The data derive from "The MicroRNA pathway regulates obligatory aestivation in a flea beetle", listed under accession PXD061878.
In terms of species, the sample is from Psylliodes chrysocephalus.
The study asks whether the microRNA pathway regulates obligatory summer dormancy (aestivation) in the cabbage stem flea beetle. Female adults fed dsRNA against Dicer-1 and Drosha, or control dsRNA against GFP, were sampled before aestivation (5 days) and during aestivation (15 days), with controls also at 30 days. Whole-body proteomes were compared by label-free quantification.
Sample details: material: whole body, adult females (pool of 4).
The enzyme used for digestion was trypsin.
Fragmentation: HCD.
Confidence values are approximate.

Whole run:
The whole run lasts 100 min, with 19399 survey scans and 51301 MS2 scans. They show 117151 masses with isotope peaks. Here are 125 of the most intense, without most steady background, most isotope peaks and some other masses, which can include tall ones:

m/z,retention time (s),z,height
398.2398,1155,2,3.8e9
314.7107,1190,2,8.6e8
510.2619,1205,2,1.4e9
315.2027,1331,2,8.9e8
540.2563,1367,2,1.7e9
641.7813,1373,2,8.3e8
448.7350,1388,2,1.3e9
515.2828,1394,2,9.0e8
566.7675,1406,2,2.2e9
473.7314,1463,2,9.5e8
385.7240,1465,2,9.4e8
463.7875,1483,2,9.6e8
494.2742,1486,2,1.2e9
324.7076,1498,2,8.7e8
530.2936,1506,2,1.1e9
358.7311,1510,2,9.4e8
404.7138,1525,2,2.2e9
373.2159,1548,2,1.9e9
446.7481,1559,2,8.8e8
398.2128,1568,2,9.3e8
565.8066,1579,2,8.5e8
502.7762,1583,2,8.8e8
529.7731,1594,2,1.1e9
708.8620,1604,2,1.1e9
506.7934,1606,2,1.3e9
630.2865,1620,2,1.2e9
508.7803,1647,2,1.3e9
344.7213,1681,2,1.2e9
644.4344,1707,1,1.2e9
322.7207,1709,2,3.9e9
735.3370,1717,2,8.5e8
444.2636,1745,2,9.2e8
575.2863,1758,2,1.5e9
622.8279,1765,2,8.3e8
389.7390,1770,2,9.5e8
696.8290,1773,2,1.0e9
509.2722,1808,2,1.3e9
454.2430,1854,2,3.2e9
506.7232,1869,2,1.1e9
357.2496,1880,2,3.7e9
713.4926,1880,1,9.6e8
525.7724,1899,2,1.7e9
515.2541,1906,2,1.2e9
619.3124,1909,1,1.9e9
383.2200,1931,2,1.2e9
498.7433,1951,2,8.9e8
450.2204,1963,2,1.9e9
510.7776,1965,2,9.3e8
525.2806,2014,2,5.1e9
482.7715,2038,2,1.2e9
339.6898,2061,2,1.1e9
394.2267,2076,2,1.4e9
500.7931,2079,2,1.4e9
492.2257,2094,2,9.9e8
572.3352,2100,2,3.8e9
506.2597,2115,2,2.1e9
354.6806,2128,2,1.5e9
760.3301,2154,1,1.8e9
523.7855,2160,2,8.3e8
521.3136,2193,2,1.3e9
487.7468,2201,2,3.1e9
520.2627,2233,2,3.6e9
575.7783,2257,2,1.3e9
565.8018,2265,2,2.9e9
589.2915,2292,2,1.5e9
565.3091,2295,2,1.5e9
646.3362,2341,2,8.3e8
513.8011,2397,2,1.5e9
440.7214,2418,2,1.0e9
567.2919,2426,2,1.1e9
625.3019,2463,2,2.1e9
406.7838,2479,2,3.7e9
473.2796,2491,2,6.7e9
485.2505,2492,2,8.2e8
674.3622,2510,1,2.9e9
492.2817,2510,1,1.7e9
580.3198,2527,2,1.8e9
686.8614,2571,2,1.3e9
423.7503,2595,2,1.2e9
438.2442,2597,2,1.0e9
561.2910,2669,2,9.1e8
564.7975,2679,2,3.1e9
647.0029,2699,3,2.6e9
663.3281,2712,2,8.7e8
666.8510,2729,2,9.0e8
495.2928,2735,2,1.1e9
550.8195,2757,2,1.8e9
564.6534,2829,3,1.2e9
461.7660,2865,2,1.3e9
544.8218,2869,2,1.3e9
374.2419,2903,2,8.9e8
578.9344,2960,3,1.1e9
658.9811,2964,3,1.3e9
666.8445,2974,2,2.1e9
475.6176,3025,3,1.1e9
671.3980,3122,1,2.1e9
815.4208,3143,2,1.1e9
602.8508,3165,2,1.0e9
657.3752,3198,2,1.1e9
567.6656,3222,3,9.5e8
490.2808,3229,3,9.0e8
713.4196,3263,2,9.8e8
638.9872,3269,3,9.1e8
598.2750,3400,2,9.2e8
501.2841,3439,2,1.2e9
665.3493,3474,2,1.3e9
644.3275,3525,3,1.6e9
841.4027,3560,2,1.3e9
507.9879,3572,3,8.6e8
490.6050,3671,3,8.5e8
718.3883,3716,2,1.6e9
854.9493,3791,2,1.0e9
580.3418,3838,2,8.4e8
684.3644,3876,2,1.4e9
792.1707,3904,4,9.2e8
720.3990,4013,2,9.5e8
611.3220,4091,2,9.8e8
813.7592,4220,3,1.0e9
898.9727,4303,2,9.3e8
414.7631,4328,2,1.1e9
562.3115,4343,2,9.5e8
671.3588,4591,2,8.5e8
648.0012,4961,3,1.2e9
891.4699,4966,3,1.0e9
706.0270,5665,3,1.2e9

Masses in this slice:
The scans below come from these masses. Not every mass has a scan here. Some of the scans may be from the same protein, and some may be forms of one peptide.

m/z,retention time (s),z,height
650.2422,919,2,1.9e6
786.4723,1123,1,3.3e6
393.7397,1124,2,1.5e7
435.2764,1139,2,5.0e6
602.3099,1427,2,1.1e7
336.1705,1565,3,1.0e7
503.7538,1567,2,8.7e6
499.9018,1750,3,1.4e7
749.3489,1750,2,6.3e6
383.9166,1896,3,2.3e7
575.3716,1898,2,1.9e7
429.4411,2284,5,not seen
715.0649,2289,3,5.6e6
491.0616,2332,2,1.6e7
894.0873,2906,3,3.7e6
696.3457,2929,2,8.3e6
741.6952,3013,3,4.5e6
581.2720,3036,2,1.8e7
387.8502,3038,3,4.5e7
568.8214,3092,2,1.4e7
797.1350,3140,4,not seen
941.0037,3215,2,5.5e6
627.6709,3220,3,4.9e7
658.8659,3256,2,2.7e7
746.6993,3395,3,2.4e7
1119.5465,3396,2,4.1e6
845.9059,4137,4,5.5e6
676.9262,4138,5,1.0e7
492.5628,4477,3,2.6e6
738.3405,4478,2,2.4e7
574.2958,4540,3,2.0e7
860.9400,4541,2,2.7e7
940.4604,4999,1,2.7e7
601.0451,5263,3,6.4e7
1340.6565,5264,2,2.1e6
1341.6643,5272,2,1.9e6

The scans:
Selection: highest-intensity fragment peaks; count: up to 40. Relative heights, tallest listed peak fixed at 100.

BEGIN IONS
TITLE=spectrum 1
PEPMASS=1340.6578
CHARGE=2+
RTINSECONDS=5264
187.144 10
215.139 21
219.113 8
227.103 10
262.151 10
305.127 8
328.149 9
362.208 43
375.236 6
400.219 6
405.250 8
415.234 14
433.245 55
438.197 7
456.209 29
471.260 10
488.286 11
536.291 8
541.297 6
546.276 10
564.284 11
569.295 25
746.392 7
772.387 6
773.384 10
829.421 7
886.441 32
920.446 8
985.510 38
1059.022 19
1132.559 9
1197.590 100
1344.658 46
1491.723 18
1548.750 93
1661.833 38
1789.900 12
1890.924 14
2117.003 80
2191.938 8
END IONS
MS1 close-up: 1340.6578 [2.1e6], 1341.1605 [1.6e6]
Peak assignments: y2 +SR at 262.151 | y3 +L at 375.236 | y7 at 829.421 | y8 +G at 886.441 | y9 +V at 985.510 | y11 +PD at 1197.590 | y12 +F at 1344.658 | y13 +F at 1491.723 | y14 +G at 1548.750 | y15 +I at 1661.833 | y16 +Q at 1789.900 | y17 +T at 1890.924 | y19^2+ +PE at 1059.022 | b2 +TL at 215.139 | b3 +F at 362.208 | b4 +A at 433.245 | b5 +M at 564.284 | b4-H2O at 415.234 | b5-H2O at 546.276 | a2 at 187.144 | a4 at 405.250 | a5 at 536.291 | int. FA at 219.113 | int. PE at 227.103 | int. PET at 328.149 | int. TQIG at 400.219 | int. PETQ at 456.209 | int. PETQI at 569.295
Peptide: TLFAMPETQIGFFPDVGGSYFLSR 99%

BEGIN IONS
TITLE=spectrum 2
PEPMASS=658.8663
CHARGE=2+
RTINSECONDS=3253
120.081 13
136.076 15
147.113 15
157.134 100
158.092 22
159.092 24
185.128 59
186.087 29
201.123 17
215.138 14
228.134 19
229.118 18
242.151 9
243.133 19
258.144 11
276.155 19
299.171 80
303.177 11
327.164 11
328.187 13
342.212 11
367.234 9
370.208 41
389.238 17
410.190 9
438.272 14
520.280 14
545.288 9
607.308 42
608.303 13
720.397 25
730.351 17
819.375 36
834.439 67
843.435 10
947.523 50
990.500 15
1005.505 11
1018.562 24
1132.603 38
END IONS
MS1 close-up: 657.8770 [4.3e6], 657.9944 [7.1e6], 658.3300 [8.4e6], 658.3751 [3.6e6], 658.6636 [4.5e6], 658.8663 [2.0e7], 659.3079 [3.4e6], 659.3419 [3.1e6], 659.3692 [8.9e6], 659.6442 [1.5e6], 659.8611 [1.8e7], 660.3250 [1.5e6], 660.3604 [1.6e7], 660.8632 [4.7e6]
Peak assignments: y1 +K at 147.113 | y2 +E at 276.155 | y3 +I at 389.238 | y4 +M at 520.280 | y5 +S at 607.308 | y6 +L at 720.397 | y7 +N at 834.439 | y8 +L at 947.523 | y9 +A at 1018.562 | y10 +N at 1132.603 | b2 +AL at 185.128 | b3 +N at 299.171 | b4 +A at 370.208 | y2-H2O at 258.144 | a2 at 157.134 | a4 at 342.212 | int. NA-CO at 158.092 | int. NA at 186.087 | int. LS at 201.123 | int. IE-CO at 215.138 | int. LN at 228.134 | int. IE at 243.133
Peptide: ALNALNLSMIEK 99%

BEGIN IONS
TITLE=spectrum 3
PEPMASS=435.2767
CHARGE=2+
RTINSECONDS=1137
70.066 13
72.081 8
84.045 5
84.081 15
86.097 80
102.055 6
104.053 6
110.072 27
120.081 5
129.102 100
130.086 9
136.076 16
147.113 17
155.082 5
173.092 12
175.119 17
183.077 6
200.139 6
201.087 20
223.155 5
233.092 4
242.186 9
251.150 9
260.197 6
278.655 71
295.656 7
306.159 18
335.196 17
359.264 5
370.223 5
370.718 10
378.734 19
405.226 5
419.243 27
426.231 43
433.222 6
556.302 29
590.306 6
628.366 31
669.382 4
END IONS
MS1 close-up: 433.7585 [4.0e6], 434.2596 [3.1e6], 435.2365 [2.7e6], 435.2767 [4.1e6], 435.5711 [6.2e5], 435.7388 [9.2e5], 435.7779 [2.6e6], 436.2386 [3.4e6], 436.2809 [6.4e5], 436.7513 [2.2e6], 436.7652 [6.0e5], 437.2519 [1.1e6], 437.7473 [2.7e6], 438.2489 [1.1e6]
Peak assignments: y1 +K at 147.113 | y2 +L at 260.197 | y3 +V at 359.264 | y6 +GPD at 628.366 | y7^2+ +K at 378.734 | b2 +LK at 242.186 | y1-H2O at 129.102 | y1-NH3 at 130.086 | y7-NH3^2+ at 370.223 | immonium P at 70.066 | immonium V at 72.081 | immonium K-NH3 at 84.081 | immonium L/I at 86.097
Peptide: LKGPDVLK 99%

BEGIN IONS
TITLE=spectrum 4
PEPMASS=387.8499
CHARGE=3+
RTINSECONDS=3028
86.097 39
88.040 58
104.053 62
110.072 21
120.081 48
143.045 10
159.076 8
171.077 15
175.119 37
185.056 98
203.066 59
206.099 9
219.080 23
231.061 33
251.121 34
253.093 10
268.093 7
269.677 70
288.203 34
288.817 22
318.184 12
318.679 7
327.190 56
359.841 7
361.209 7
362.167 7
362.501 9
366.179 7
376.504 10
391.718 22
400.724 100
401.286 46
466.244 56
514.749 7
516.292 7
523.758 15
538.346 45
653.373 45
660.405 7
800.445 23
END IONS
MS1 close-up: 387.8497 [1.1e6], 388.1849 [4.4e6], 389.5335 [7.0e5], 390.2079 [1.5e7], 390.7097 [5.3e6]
Peak assignments: y1 +R at 175.119 | y2 +I at 288.203 | y3 +L at 401.286 | y4 +H at 538.346 | y4^2+ at 269.677 | y5 +D at 653.373 | y5^2+ at 327.190 | y6 +F at 800.445 | y6^2+ at 400.724 | y7^2+ +M at 466.244 | y8^2+ +D at 523.758 | b2 +DD at 231.061 | y5-H2O^2+ at 318.184 | y5-NH3^2+ at 318.679 | y6-H2O^2+ at 391.718 | y8-H2O^2+ at 514.749 | a1 at 88.040 | a2 at 203.066 | int. DH at 253.093 | int. DHL at 366.179 | immonium L/I at 86.097 | immonium M at 104.053 | immonium H at 110.072 | immonium F at 120.081
Peptide: DDMFDHLIR 99%

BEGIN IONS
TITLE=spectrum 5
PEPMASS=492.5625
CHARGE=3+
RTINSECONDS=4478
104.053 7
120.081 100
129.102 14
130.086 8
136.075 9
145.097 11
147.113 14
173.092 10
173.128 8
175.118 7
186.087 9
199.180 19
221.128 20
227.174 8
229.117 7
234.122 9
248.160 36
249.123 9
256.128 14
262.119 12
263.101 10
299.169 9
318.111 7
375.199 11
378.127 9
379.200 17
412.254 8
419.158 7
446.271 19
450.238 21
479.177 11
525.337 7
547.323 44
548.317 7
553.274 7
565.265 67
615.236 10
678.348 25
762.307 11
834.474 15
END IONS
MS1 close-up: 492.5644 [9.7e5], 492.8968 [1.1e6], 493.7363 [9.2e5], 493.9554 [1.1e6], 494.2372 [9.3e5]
Peak assignments: y1 +K at 147.113 | y2 +T at 248.160 | y3 +M at 379.200 | y4 +A at 450.238 | y5 +D at 565.265 | y6 +L at 678.348 | b2 +AT at 173.092 | y1-H2O at 129.102 | y1-NH3 at 130.086 | b3-H2O at 256.128 | a2 at 145.097 | int. TF-CO at 221.128 | int. LD at 229.117 | int. TF at 249.123 | int. FD at 263.101 | int. DAM at 318.111 | int. FDD at 378.127 | int. DAMT at 419.158 | int. TFDD at 479.177 | immonium M at 104.053 | immonium F at 120.081
Peptide: ATTFDDFLDAMTK 99%

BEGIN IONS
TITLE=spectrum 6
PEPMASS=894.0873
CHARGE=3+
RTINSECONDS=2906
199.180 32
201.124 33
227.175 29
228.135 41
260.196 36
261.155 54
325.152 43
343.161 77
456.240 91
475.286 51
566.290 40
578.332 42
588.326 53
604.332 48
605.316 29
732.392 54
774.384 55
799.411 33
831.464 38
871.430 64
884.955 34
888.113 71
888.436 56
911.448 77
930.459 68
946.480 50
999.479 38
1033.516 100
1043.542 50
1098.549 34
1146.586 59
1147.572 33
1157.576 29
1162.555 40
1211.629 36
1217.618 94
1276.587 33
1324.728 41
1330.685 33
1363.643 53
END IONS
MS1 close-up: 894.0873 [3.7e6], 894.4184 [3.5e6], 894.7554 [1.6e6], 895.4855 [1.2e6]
Peak assignments: y2 +NK at 261.155 | y4 +TL at 475.286 | y5 +E at 604.332 | y6 +Q at 732.392 | y7 +V at 831.464 | y8 +D at 946.480 | y9 +S at 1033.516 | y10 +E at 1162.555 | y11 +N at 1276.587 | y12 +S at 1363.643 | b7 at 799.411 | b8 +M at 930.459 | b9 +L at 1043.542 | b10 +N at 1157.576 | int. DVQ at 343.161
Peptide: LKDLEEAMLNC(cam)SNESDVQETLNK 99%

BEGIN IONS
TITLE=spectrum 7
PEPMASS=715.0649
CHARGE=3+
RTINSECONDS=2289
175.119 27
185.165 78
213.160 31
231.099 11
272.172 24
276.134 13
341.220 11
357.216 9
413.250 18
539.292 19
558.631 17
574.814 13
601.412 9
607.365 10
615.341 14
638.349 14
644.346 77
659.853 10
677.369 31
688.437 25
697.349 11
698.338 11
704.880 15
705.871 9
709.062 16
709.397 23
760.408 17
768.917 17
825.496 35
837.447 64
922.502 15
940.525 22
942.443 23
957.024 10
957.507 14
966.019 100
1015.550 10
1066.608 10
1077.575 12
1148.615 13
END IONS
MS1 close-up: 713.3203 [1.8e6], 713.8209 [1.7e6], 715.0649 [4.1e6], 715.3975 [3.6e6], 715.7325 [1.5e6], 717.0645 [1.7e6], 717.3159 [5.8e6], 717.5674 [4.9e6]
Peak assignments: y1 +R at 175.119 | y5 at 601.412 | y6 +S at 688.437 | y7 +H at 825.496 | y7^2+ at 413.250 | y8 +D at 940.525 | y9 +H at 1077.575 | y9^2+ at 539.292 | y10 +A at 1148.615 | y10^2+ at 574.814 | y12^2+ +FI at 704.880 | y13^2+ +Q at 768.917 | y14^2+ +H at 837.447 | y16^2+ +GI at 922.502 | y16^3+ at 615.341 | y17^2+ +S at 966.019 | y17^3+ at 644.346 | y18^2+ +V at 1015.550 | y18^3+ at 677.369 | b2 +LV at 213.160 | b4 +SG at 357.216 | b6 +IH at 607.365 | b10 at 1066.608 | b12^2+ +HD at 659.853 | y13-NH3^2+ at 760.408 | y17-H2O^2+ at 957.024 | y17-NH3^2+ at 957.507 | a2 at 185.165 | parent-H2O^3+ at 709.062 | parent-NH3^3+ at 709.397 | int. QF at 276.134
Peptide: LVSGIHQFIAHDHSVTLLR 99%

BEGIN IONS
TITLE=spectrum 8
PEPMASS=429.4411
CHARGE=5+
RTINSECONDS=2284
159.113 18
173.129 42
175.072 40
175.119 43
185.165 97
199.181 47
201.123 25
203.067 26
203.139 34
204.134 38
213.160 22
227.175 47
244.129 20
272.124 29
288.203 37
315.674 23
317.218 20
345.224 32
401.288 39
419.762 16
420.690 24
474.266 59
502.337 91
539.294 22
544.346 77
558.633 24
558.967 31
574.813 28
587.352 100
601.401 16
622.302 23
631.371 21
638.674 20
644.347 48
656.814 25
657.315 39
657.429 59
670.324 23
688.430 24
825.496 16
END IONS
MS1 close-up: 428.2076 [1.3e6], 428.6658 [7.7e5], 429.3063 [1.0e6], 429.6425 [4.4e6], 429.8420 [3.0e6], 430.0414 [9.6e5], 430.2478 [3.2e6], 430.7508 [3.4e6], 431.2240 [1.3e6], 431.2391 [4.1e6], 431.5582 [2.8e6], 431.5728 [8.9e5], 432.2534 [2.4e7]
The same neutral mass as scan 7, in a different charge state and at about the same time. The peaks in common include that scan's b2, y1, y5, y6, y7, y9^2+, y10^2+ and y17^3+.
Peak assignments: y1 +R at 175.119 | y2 +L at 288.203 | y3 +L at 401.288 | y4 +T at 502.337 | y5 +V at 601.401 | y6 +S at 688.430 | y7 +H at 825.496 | y9^2+ +HD at 539.294 | y10^2+ +A at 574.813 | y14^3+ at 558.633 | y17^3+ +SGI at 644.347 | b2 +LV at 213.160 | a2 at 185.165 | int. VSG at 244.129 | y14^3+ isotope at 558.967
Peptide: LVSGIHQFIAHDHSVTLLR 99%

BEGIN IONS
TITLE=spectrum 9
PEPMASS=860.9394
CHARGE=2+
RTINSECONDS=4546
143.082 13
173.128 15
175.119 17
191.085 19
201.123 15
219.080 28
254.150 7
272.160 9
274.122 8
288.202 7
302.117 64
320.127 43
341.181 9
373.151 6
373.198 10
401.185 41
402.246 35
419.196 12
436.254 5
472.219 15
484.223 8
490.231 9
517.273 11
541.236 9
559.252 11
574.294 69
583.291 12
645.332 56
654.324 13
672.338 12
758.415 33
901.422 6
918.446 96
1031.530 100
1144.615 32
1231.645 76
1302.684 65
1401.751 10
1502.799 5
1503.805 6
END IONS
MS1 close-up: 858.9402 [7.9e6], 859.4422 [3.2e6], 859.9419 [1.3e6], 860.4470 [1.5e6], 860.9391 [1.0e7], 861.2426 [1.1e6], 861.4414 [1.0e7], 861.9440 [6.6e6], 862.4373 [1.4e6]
Peak assignments: y1 +R at 175.119 | y2 +I at 288.202 | y3 +N at 402.246 | y4 +D at 517.273 | y5 +G at 574.294 | y6 +A at 645.332 | y7 +L at 758.415 | y8 +C(cam) at 918.446 | y9 +L at 1031.530 | y10 +L at 1144.615 | y11 +S at 1231.645 | y12 +A at 1302.684 | y13 +V at 1401.751 | y14 +T at 1502.799 | b2 +SM at 219.080 | b3 +T at 320.127 | b4 +V at 419.196 | b5 +A at 490.231 | y8-NH3 at 901.422 | b3-H2O at 302.117 | b4-H2O at 401.185 | b5-H2O at 472.219 | b6-H2O at 559.252 | b7-H2O at 672.338 | a2 at 191.085 | int. TV-CO at 173.128 | int. TV at 201.123 | int. TVA-H2O at 254.150 | int. TVA at 272.160 | int. LC(cam) at 274.122 | y14 isotope at 1503.805
Peptide: SMTVASLLC(cam)LAGDNIR 99%

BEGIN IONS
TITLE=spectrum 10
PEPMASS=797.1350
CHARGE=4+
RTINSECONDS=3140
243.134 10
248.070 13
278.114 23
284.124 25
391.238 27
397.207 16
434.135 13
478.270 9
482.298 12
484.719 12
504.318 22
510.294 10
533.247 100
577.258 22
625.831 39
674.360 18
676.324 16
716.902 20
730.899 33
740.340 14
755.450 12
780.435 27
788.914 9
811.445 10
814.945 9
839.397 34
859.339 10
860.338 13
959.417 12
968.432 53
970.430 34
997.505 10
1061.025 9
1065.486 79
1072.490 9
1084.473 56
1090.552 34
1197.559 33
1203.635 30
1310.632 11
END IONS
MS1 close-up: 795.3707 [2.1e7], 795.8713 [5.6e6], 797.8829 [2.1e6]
Peak assignments: y6 at 740.340 | y8 +PM at 968.432 | y8^2+ at 484.719 | y9 +P at 1065.486 | y9^2+ at 533.247 | b7 at 811.445 | b11^2+ at 625.831 | b12^2+ +P at 674.360 | b13^2+ +I at 730.899 | b14^2+ +V at 780.435 | b19^2+ at 1061.025 | b15-H2O^2+ at 814.945 | int. SC(cam) at 248.070 | int. SC(cam)AD at 434.135
Peptide: YATKPIHPIDNPIVSC(cam)ADQPPMSMEAFR 90%

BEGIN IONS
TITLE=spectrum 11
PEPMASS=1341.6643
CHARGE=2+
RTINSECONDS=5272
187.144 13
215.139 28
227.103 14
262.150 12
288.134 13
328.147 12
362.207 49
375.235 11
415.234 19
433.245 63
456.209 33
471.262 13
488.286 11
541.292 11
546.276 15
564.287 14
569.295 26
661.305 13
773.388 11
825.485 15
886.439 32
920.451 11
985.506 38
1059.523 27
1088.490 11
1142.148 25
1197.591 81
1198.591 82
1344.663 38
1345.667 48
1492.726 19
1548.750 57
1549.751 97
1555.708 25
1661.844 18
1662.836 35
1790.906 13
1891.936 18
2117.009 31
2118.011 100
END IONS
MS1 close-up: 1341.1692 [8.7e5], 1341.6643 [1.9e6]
Peak assignments: y2 +SR at 262.150 | y3 +L at 375.235 | y8 at 886.439 | y9 +V at 985.506 | y11 +PD at 1197.591 | y12 +F at 1344.663 | y14 +GF at 1548.750 | y15 +I at 1661.844 | y17 +TQ(deam) at 1891.936 | y19 +PE at 2118.011 | y19^2+ at 1059.523 | b2 +TL at 215.139 | b3 +F at 362.207 | b4 +A at 433.245 | b5 +M at 564.287 | b4-H2O at 415.234 | b5-H2O at 546.276 | a2 at 187.144 | int. PE at 227.103 | y11 isotope at 1198.591 | y12 isotope at 1345.667 | y14 isotope at 1549.751 | y15 isotope at 1662.836
Peptide: TLFAMPETQ(deam)IGFFPDVGGSYFLSR with an M+1 precursor 65% / TLFAMPETQIGFFPDVGGSYFLSR with an M+2 precursor 20%
The 1 Da shift has two readings: isotope or deamidation.

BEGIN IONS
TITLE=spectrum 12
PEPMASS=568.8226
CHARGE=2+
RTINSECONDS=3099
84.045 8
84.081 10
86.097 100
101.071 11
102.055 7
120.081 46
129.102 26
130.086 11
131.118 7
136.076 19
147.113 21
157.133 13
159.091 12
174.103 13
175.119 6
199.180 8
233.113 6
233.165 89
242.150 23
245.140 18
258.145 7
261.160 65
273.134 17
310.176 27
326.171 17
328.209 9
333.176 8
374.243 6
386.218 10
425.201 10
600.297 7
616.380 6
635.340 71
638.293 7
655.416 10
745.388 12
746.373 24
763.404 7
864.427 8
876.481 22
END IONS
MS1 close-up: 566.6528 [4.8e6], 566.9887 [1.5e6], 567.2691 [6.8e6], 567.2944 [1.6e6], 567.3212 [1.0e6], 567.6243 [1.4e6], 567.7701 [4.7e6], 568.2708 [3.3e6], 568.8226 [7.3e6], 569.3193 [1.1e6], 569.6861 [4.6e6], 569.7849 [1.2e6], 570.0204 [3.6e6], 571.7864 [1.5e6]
Peak assignments: y1 +K at 147.113 | y2 +Y at 310.176 | y3 +D at 425.201 | y5 +PL at 635.340 | y6 +Q at 763.404 | y7 +I at 876.481 | b2 +LF at 261.160 | b3 +I at 374.243 | y1-H2O at 129.102 | y1-NH3 at 130.086 | y6-H2O at 745.388 | y6-NH3 at 746.373 | a2 at 233.165 | int. IQ at 242.150 | int. PLD at 326.171 | immonium Q-NH3 at 84.045 | immonium K-NH3 at 84.081 | immonium L/I at 86.097 | immonium Q at 101.071 | immonium F at 120.081 | immonium Y at 136.076
Peptide: LFIQPLDYK 99%

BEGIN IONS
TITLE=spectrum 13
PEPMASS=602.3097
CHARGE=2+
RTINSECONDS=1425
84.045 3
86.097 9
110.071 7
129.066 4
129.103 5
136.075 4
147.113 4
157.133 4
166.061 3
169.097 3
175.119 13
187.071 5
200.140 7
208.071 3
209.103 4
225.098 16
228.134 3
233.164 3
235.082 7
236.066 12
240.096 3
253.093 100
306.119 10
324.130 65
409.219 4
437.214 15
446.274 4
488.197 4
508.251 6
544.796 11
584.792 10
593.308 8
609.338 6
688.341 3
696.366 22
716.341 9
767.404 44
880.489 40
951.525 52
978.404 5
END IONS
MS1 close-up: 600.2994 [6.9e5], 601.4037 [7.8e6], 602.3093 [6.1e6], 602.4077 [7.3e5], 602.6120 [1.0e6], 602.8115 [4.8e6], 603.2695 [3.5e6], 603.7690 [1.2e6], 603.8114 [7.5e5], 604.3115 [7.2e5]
Peak assignments: y1 +R at 175.119 | y4 +SAI at 446.274 | y5 +Y at 609.338 | y6 +S at 696.366 | y7 +A at 767.404 | y8 +L at 880.489 | y9 +A at 951.525 | y10^2+ +H at 544.796 | b2 +DH at 253.093 | b3 +A at 324.130 | b4 +L at 437.214 | b5 +A at 508.251 | b2-H2O at 235.082 | b3-H2O at 306.119 | a2 at 225.098 | a4 at 409.219 | parent-H2O^2+ at 593.308 | int. HA at 209.103 | immonium L/I at 86.097 | immonium H at 110.071 | immonium Y at 136.075
Peptide: DHALASYSAIR 99%

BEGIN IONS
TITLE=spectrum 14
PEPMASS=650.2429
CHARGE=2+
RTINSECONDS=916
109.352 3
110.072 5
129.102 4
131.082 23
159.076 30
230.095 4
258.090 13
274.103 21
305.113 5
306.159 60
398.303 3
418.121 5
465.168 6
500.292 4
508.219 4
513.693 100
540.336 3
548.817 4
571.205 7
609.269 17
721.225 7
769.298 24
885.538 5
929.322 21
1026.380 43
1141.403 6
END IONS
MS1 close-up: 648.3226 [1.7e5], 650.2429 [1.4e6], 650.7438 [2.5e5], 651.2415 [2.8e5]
Peak assignments: y2 +MR at 306.159 | y4 +SD at 508.219 | y5 +T at 609.269 | y6 +C(cam) at 769.298 | y7 +C(cam) at 929.322 | y7^2+ at 465.168 | y8 +P at 1026.380 | y8^2+ at 513.693 | y9 +D at 1141.403 | y9^2+ at 571.205 | b2 +SA at 159.076 | b3 +D at 274.103 | a2 at 131.082 | int. PC(cam)-CO at 230.095 | int. PC(cam) at 258.090 | int. PC(cam)C(cam) at 418.121 | int. PC(cam)C(cam)TSD at 721.225
Peptide: SADPC(cam)C(cam)TSDMR 99%

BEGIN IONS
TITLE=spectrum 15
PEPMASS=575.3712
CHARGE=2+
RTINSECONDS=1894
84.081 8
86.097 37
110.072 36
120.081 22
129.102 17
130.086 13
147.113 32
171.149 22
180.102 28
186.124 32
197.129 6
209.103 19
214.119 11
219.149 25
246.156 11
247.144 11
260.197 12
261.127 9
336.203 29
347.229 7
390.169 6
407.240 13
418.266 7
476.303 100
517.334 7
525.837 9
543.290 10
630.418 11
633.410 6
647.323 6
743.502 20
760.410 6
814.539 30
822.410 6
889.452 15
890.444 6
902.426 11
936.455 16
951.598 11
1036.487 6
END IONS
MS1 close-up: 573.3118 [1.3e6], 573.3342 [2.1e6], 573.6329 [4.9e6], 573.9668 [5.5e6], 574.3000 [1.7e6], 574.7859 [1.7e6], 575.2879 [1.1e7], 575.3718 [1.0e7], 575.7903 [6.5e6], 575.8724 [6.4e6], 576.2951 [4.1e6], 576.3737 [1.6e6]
Peak assignments: y1 +K at 147.113 | y2 +L at 260.197 | y3 +S at 347.229 | y4 +A at 418.266 | y5 +V at 517.334 | y6 +L at 630.418 | y7 +I at 743.502 | y8 +A at 814.539 | y9 +H at 951.598 | y9^2+ at 476.303 | y10^2+ +V at 525.837 | b3 +VVH at 336.203 | b4 +A at 407.240 | b6 +IL at 633.410 | y1-H2O at 129.102 | y1-NH3 at 130.086 | a2 at 171.149 | int. HA at 209.103 | immonium K-NH3 at 84.081 | immonium L/I at 86.097 | immonium H at 110.072
Peptide: VVHAILVASLK 99%
Probable second peptide in the scan: IM(ox)ELEEELK (2+), giving b2 at 261.127 | b3 at 390.169 | y5 at 647.323 | y6 at 760.410 | y7 at 889.452 | y8 at 1036.487

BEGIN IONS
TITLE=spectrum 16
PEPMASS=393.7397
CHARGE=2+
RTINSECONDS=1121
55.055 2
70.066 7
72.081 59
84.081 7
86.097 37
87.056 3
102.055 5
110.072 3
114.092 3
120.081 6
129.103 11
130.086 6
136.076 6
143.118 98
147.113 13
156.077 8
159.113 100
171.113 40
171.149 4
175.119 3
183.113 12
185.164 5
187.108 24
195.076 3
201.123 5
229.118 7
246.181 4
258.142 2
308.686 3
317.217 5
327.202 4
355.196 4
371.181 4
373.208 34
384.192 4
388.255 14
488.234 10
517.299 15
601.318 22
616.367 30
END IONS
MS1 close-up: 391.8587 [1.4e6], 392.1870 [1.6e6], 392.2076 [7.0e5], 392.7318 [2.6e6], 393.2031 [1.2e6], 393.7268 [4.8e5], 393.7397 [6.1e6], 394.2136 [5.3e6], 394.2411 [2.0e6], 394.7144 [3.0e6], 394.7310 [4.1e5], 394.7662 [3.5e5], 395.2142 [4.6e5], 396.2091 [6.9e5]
Peak assignments: y1 +K at 147.113 | y3 +GL at 317.217 | y4 +A at 388.255 | y5 +E at 517.299 | y6 +V at 616.367 | y6^2+ at 308.686 | b2 +AV at 171.113 | y1-H2O at 129.103 | y1-NH3 at 130.086 | a2 at 143.118 | int. VE-CO at 201.123 | int. VE at 229.118 | immonium V at 72.081 | immonium K-NH3 at 84.081 | immonium L/I at 86.097 | immonium E at 102.055
Peptide: AVVEAGLK 99%

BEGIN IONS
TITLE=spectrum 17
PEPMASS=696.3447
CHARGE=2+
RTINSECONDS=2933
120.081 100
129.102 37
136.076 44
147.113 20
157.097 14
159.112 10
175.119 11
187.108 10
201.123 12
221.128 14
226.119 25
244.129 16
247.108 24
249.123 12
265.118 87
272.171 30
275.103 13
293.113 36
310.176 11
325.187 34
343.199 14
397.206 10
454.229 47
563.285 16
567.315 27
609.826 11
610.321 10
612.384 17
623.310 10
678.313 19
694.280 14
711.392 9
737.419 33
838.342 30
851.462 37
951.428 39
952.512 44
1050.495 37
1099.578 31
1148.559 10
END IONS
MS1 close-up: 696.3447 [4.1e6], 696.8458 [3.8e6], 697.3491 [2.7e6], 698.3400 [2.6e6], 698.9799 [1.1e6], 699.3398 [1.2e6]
Peak assignments: y1 +K at 147.113 | y2 +Y at 310.176 | y3 +S at 397.206 | y4 +G at 454.229 | y5 +I at 567.315 | y7 +GL at 737.419 | y8 +N at 851.462 | y9 +T at 952.512 | y10 +F at 1099.578 | b2 +EY at 293.113 | y1-H2O at 129.102 | y11-NH3^2+ at 623.310 | b2-H2O at 275.103 | b6-H2O at 694.280 | a2 at 265.118 | int. FT-CO at 221.128 | int. FT at 249.123 | immonium F at 120.081 | immonium Y at 136.076
Peptide: EYFTNGLIGSYK 99%

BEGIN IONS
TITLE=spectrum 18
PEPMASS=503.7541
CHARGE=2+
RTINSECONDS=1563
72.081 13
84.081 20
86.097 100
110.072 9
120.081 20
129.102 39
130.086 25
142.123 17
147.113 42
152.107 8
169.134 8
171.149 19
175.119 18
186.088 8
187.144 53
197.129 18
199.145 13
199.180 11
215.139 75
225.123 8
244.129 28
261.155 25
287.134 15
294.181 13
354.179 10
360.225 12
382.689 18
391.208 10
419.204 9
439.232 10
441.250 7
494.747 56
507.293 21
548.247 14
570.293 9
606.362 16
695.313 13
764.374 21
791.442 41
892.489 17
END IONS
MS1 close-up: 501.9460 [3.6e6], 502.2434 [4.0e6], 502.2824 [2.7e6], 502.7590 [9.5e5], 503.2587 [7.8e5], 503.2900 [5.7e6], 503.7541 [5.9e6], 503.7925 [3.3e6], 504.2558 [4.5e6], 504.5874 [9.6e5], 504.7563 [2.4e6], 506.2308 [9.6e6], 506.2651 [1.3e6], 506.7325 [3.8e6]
Peak assignments: y1 +K at 147.113 | y2 +F at 294.181 | y3 +F at 441.250 | y4 +E at 570.293 | y5^2+ +H at 354.179 | y6 +G at 764.374 | y6^2+ at 382.689 | y7^2+ +L at 439.232 | y1-H2O at 129.102 | y1-NH3 at 130.086 | b2-H2O at 225.123 | b4-H2O at 419.204 | b5-H2O at 548.247 | b6-H2O at 695.313 | a2 at 215.139 | parent-H2O^2+ at 494.747 | immonium K-NH3 at 84.081 | immonium L/I at 86.097 | immonium H at 110.072 | immonium F at 120.081
Peptide: ELGHEFFK 99%
Probable second peptide in the scan: LTGQVFVGGK (2+), giving y3 at 261.155 | y4 at 360.225 | y5 at 507.293 | y6 at 606.362 | y8 at 791.442 | y9 at 892.489

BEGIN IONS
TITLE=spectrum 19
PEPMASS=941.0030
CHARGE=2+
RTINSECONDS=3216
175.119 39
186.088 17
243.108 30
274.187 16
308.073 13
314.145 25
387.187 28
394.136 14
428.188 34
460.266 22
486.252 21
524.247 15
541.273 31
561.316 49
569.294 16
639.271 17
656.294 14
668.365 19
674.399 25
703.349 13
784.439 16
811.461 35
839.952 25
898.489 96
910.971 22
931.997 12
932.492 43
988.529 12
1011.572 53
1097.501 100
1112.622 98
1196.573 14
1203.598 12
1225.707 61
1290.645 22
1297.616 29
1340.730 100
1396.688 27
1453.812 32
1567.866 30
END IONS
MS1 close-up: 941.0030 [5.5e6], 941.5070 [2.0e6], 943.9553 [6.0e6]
Peak assignments: y1 +R at 175.119 | y2 +V at 274.187 | y3 +W at 460.266 | y4 +T at 561.316 | y5 +I at 674.399 | y6 +H at 811.461 | y7 +S at 898.489 | y8 +I at 1011.572 | y9 +T at 1112.622 | y10 +L at 1225.707 | y11 +D at 1340.730 | y12 +L at 1453.812 | y13 +N at 1567.866 | y13^2+ at 784.439 | b2 +AN at 186.088 | b3 +Q at 314.145 | b4 +N at 428.188 | b5 +L at 541.273 | b6 +D at 656.294 | y14-NH3^2+ at 839.952 | b5-NH3 at 524.247 | b6-NH3 at 639.271 | parent-H2O^2+ at 931.997 | parent-NH3^2+ at 932.492 | int. NQ at 243.108
Peptide: ANQNLDLTISHITWVR 99%

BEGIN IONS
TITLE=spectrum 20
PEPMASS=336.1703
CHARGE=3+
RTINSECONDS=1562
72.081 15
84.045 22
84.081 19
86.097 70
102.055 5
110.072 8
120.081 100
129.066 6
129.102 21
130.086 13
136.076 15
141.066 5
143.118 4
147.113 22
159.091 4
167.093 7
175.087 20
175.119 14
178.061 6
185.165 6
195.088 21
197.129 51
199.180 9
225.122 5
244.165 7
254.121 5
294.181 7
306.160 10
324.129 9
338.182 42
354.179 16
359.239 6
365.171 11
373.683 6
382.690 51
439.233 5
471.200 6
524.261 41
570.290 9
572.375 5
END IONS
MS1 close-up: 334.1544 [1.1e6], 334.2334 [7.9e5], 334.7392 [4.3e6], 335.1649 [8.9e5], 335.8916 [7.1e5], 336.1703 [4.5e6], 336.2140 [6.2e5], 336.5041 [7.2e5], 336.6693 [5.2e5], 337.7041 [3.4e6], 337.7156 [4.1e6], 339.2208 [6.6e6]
The same neutral mass as scan 18, at another charge and at about the same time. Recurring here: that scan's y1, y2, y4, y5^2+, y6^2+ and y7^2+.
Peak assignments: y1 +K at 147.113 | y2 +F at 294.181 | y4 +EF at 570.290 | y5^2+ +H at 354.179 | y6^2+ +G at 382.690 | y7^2+ +L at 439.233 | y1-H2O at 129.102 | y1-NH3 at 130.086 | y6-H2O^2+ at 373.683 | b2-H2O at 225.122 | a1 at 102.055 | int. GH-CO at 167.093 | int. GH at 195.088 | int. GHE at 324.129 | int. GHEF at 471.200 | immonium E-H2O at 84.045 | immonium K-NH3 at 84.081 | immonium L/I at 86.097 | immonium H at 110.072 | immonium F at 120.081
Peptide: ELGHEFFK 99%

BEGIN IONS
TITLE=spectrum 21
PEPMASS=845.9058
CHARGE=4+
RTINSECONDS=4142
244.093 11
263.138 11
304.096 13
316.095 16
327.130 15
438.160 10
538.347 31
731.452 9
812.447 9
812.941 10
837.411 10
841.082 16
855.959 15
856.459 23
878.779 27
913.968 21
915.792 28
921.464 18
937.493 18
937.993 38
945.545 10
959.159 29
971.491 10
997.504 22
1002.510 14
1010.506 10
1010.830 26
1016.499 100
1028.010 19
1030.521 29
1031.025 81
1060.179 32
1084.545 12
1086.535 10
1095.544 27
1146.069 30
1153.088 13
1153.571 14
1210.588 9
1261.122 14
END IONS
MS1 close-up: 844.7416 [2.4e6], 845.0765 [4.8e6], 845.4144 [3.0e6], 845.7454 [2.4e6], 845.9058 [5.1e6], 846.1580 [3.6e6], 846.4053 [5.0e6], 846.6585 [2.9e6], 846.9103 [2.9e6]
Peak assignments: y4 at 538.347 | y15^2+ at 913.968 | y17^2+ +NN at 1028.010 | y18^2+ +L at 1084.545 | y19^2+ +H at 1153.088 | y20^2+ +D at 1210.588 | y21^2+ +T at 1261.122 | y21^3+ at 841.082 | y22^3+ +L at 878.779 | y23^3+ +Q at 921.464 | y24^3+ +L at 959.159 | y25^3+ +D at 997.504 | y26^3+ +G at 1016.499 | y27^3+ +M at 1060.179 | b3-H2O at 316.095 | int. MGD at 304.096
Peptide: DSMGDLQLTDHLNNPAVLERDDMFDHLIR 90%

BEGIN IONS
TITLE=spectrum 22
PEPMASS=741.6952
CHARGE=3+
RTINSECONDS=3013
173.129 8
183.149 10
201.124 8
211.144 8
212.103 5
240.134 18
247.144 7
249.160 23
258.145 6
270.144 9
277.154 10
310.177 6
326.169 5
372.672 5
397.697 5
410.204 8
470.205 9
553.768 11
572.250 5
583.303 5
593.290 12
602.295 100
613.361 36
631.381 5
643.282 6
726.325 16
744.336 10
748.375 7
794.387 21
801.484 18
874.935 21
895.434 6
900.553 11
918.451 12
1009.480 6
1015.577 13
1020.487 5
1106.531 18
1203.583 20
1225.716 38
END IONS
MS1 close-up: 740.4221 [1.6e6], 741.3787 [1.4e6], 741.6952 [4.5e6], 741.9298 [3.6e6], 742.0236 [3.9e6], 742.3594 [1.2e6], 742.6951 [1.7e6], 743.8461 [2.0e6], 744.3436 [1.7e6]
Peak assignments: y2 +YK at 310.177 | y3 +C(cam) at 470.205 | y6 +PNI at 794.387 | y6^2+ at 397.697 | y7 +T at 895.434 | y8 +N at 1009.480 | y9 +P at 1106.531 | y9^2+ at 553.768 | y10 +P at 1203.583 | y10^2+ at 602.295 | b2 +YL at 277.154 | b10 at 1020.487 | y10-H2O^2+ at 593.290 | a2 at 249.160 | int. LP-CO at 183.149 | int. LP at 211.144 | int. PN at 212.103 | int. ATP at 270.144 | int. TPPN at 410.204 | int. PLGSGC(cam) at 572.250
Peptide: YLPLGSGC(cam)ATPPNTPNIC(cam)YK 90%
Probable second peptide in the scan: KEPLDVGITEIIR (2+), giving b2 at 258.145 | y5 at 631.381 | y7 at 801.484 | y8 at 900.553 | y9 at 1015.577 | y11 at 1225.716

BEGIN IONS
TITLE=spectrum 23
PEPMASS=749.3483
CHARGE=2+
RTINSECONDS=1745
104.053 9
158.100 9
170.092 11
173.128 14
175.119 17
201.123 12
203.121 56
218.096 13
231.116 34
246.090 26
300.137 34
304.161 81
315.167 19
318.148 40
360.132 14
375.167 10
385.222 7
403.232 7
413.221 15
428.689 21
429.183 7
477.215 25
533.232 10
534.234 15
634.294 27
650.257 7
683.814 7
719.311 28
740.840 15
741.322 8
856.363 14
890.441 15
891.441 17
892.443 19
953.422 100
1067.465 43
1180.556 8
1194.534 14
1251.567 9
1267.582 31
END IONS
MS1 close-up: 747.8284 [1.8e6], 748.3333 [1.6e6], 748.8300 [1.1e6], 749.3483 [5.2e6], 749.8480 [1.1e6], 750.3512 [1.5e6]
Peak assignments: y1 +R at 175.119 | y2 +E at 304.161 | y4 +ND at 533.232 | y5 +W at 719.311 | y6 +H at 856.363 | y6^2+ at 428.689 | y7 +P at 953.422 | y7^2+ at 477.215 | y8 +N at 1067.465 | y8^2+ at 534.234 | y9 +I at 1180.556 | y10 +S at 1267.582 | y10^2+ at 634.294 | b2 +MV at 231.116 | b3 +S at 318.148 | b10 at 1194.534 | b3-H2O at 300.137 | b4-H2O at 413.221 | a2 at 203.121 | parent-NH3^2+ at 740.840 | int. SI-CO at 173.128 | int. SI at 201.123 | int. SIN at 315.167 | immonium M at 104.053
Peptide: MVSINPHWNDER 99%

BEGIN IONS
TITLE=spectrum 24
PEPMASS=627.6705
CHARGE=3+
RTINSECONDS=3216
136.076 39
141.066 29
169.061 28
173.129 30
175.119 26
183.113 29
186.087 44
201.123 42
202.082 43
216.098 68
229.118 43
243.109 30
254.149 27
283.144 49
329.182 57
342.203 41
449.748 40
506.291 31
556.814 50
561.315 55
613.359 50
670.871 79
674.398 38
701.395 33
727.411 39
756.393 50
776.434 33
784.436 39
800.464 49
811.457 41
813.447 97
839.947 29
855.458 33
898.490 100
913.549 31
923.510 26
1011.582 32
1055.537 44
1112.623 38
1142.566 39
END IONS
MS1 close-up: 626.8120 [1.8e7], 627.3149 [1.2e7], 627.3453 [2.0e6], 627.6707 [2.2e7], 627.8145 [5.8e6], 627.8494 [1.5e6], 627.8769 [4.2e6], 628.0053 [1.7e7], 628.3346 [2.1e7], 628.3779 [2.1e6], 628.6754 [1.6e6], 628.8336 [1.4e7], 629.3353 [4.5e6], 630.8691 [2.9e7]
Same neutral mass as scan 19, at another charge and at about the same time. Shared peaks include scan 19's y1, y4, y5, y6, y7, y8, y9 and y13^2+.
Peak assignments: y1 +R at 175.119 | y4 +TWV at 561.315 | y5 +I at 674.398 | y6 +H at 811.457 | y7 +S at 898.490 | y7^2+ at 449.748 | y8 +I at 1011.582 | y8^2+ at 506.291 | y9 +T at 1112.623 | y9^2+ at 556.814 | y10^2+ +L at 613.359 | y11^2+ +D at 670.871 | y12^2+ +L at 727.411 | y13^2+ +N at 784.436 | b2 +AN at 186.087 | y14-NH3^2+ at 839.947 | b2-NH3 at 169.061 | int. LD at 229.118 | int. NQ at 243.109 | int. LDL at 342.203
Peptide: ANQNLDLTISHITWVR 99%
Probable second peptide in the scan: LSAEVAFYLDK (2+), giving b2 at 201.123 | y6 at 756.393 | y7 at 855.458 | y9 at 1055.537 | y10 at 1142.566

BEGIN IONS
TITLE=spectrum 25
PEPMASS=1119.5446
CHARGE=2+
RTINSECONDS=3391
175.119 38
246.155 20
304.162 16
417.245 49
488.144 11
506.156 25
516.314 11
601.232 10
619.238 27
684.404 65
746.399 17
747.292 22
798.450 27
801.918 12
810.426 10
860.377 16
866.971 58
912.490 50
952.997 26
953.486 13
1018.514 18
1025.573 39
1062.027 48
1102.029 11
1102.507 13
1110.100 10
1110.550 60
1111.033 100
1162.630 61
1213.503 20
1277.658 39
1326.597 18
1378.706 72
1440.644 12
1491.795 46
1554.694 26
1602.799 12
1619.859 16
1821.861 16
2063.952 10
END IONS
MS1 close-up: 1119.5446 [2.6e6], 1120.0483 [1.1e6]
Peak assignments: y1 +R at 175.119 | y2 +E at 304.162 | y3 +L at 417.245 | y4 +V at 516.314 | y6 +PA at 684.404 | y7 +N at 798.450 | y8 +N at 912.490 | y9 +L at 1025.573 | y10 +H at 1162.630 | y11 +D at 1277.658 | y12 +T at 1378.706 | y13 +L at 1491.795 | y13^2+ at 746.399 | y14 +Q at 1619.859 | y14^2+ at 810.426 | y15^2+ +L at 866.971 | y17^2+ +GD at 952.997 | y18^2+ +M at 1018.514 | y19^2+ +S at 1062.027 | b5 at 506.156 | b6 +L at 619.238 | b7 +Q at 747.292 | b8 +L at 860.377 | b11 +TDH at 1213.503 | b12 +L at 1326.597 | b13 +N at 1440.644 | b14 +N at 1554.694 | b17 +PAV at 1821.861 | b19 +LE at 2063.952 | y14-NH3^2+ at 801.918 | b5-H2O at 488.144 | b6-H2O at 601.232 | parent-H2O^2+ at 1110.550 | parent-NH3^2+ at 1111.033
Peptide: DSMGDLQLTDHLNNPAVLER 99%

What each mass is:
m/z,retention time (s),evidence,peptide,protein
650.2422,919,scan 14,SADPC(cam)C(cam)TSDMR,Peroxidase (A0A9P0GCZ4)
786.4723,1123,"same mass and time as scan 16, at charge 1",AVVEAGLK,"3-hydroxyisobutyryl-CoA hydrolase, mitochondrial (A0A9P0GDW4)"
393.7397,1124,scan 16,AVVEAGLK,"3-hydroxyisobutyryl-CoA hydrolase, mitochondrial (A0A9P0GDW4)"
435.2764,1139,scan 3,LKGPDVLK,"3-hydroxyisobutyryl-CoA hydrolase, mitochondrial (A0A9P0GDW4)"
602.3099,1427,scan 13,DHALASYSAIR,Peroxidase (A0A9P0GCZ4)
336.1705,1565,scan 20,ELGHEFFK,"3-hydroxyisobutyryl-CoA hydrolase, mitochondrial (A0A9P0GDW4)"
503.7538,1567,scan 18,ELGHEFFK,"3-hydroxyisobutyryl-CoA hydrolase, mitochondrial (A0A9P0GDW4)"
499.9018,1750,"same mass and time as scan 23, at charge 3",MVSINPHWNDER,Peroxidase (A0A9P0GCZ4)
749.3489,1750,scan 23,MVSINPHWNDER,Peroxidase (A0A9P0GCZ4)
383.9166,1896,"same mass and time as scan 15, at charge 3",VVHAILVASLK,Peroxidase (A0A9P0GCZ4)
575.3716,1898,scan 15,VVHAILVASLK,Peroxidase (A0A9P0GCZ4)
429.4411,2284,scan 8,LVSGIHQFIAHDHSVTLLR,Peroxidase (A0A9P0GCZ4)
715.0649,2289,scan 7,LVSGIHQFIAHDHSVTLLR,Peroxidase (A0A9P0GCZ4)
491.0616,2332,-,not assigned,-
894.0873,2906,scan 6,LKDLEEAMLNC(cam)SNESDVQETLNK,"3-hydroxyisobutyryl-CoA hydrolase, mitochondrial (A0A9P0GDW4)"
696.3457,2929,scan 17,EYFTNGLIGSYK,"3-hydroxyisobutyryl-CoA hydrolase, mitochondrial (A0A9P0GDW4)"
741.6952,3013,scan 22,YLPLGSGC(cam)ATPPNTPNIC(cam)YK,Peroxidase (A0A9P0GCZ4)
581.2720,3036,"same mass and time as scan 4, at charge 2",DDMFDHLIR,Peroxidase (A0A9P0GCZ4)
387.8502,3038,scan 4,DDMFDHLIR,Peroxidase (A0A9P0GCZ4)
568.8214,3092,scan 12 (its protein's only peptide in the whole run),LFIQPLDYK,Uncharacterized protein (A0A9P0GCV3) (rests on one peptide)
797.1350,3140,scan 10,YATKPIHPIDNPIVSC(cam)ADQPPMSMEAFR,Peroxidase (A0A9P0GCZ4)
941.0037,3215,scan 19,ANQNLDLTISHITWVR,Peroxidase (A0A9P0GCZ4)
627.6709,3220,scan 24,ANQNLDLTISHITWVR,Peroxidase (A0A9P0GCZ4)
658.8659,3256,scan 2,ALNALNLSMIEK,"3-hydroxyisobutyryl-CoA hydrolase, mitochondrial (A0A9P0GDW4)"
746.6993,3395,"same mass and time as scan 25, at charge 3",DSMGDLQLTDHLNNPAVLER,Peroxidase (A0A9P0GCZ4)
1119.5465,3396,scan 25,DSMGDLQLTDHLNNPAVLER,Peroxidase (A0A9P0GCZ4)
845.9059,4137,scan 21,DSMGDLQLTDHLNNPAVLERDDMFDHLIR,Peroxidase (A0A9P0GCZ4)
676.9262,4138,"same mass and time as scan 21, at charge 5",DSMGDLQLTDHLNNPAVLERDDMFDHLIR,Peroxidase (A0A9P0GCZ4)
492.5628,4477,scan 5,ATTFDDFLDAMTK,Peroxidase (A0A9P0GCZ4)
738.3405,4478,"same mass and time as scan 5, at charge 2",ATTFDDFLDAMTK,Peroxidase (A0A9P0GCZ4)
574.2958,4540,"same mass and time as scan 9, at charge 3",SMTVASLLC(cam)LAGDNIR,Peroxidase (A0A9P0GCZ4)
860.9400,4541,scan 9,SMTVASLLC(cam)LAGDNIR,Peroxidase (A0A9P0GCZ4)
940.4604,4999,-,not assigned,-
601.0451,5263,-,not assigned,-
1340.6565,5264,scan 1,TLFAMPETQIGFFPDVGGSYFLSR,"3-hydroxyisobutyryl-CoA hydrolase, mitochondrial (A0A9P0GDW4)"
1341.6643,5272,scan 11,TLFAMPETQ(deam)IGFFPDVGGSYFLSR with an M+1 precursor (uncertain),"3-hydroxyisobutyryl-CoA hydrolase, mitochondrial (A0A9P0GDW4)"

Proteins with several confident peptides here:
- Scans 1, 2, 3, 6, 11, 16, 17, 18 and 20: 7 peptides of 3-hydroxyisobutyryl-CoA hydrolase, mitochondrial (PSYICH_LOCUS7937, A0A9P0GDW4). These scans cover residues 51-62, 95-102, 106-113, 115-126, 157-180, 196-203 and 216-238 of its 275 residues.
- Scans 4, 5, 7, 8, 9, 10, 13, 14, 15, 19, 21, 22, 23, 24 and 25: 13 peptides of Peroxidase (PSYICH_LOCUS11006, A0A9P0GCZ4). These scans cover residues 111-140, 232-251, 257-272, 281-292, 360-370, 377-405, 450-460, 468-480, 553-568 and 573-600 of its 622 residues.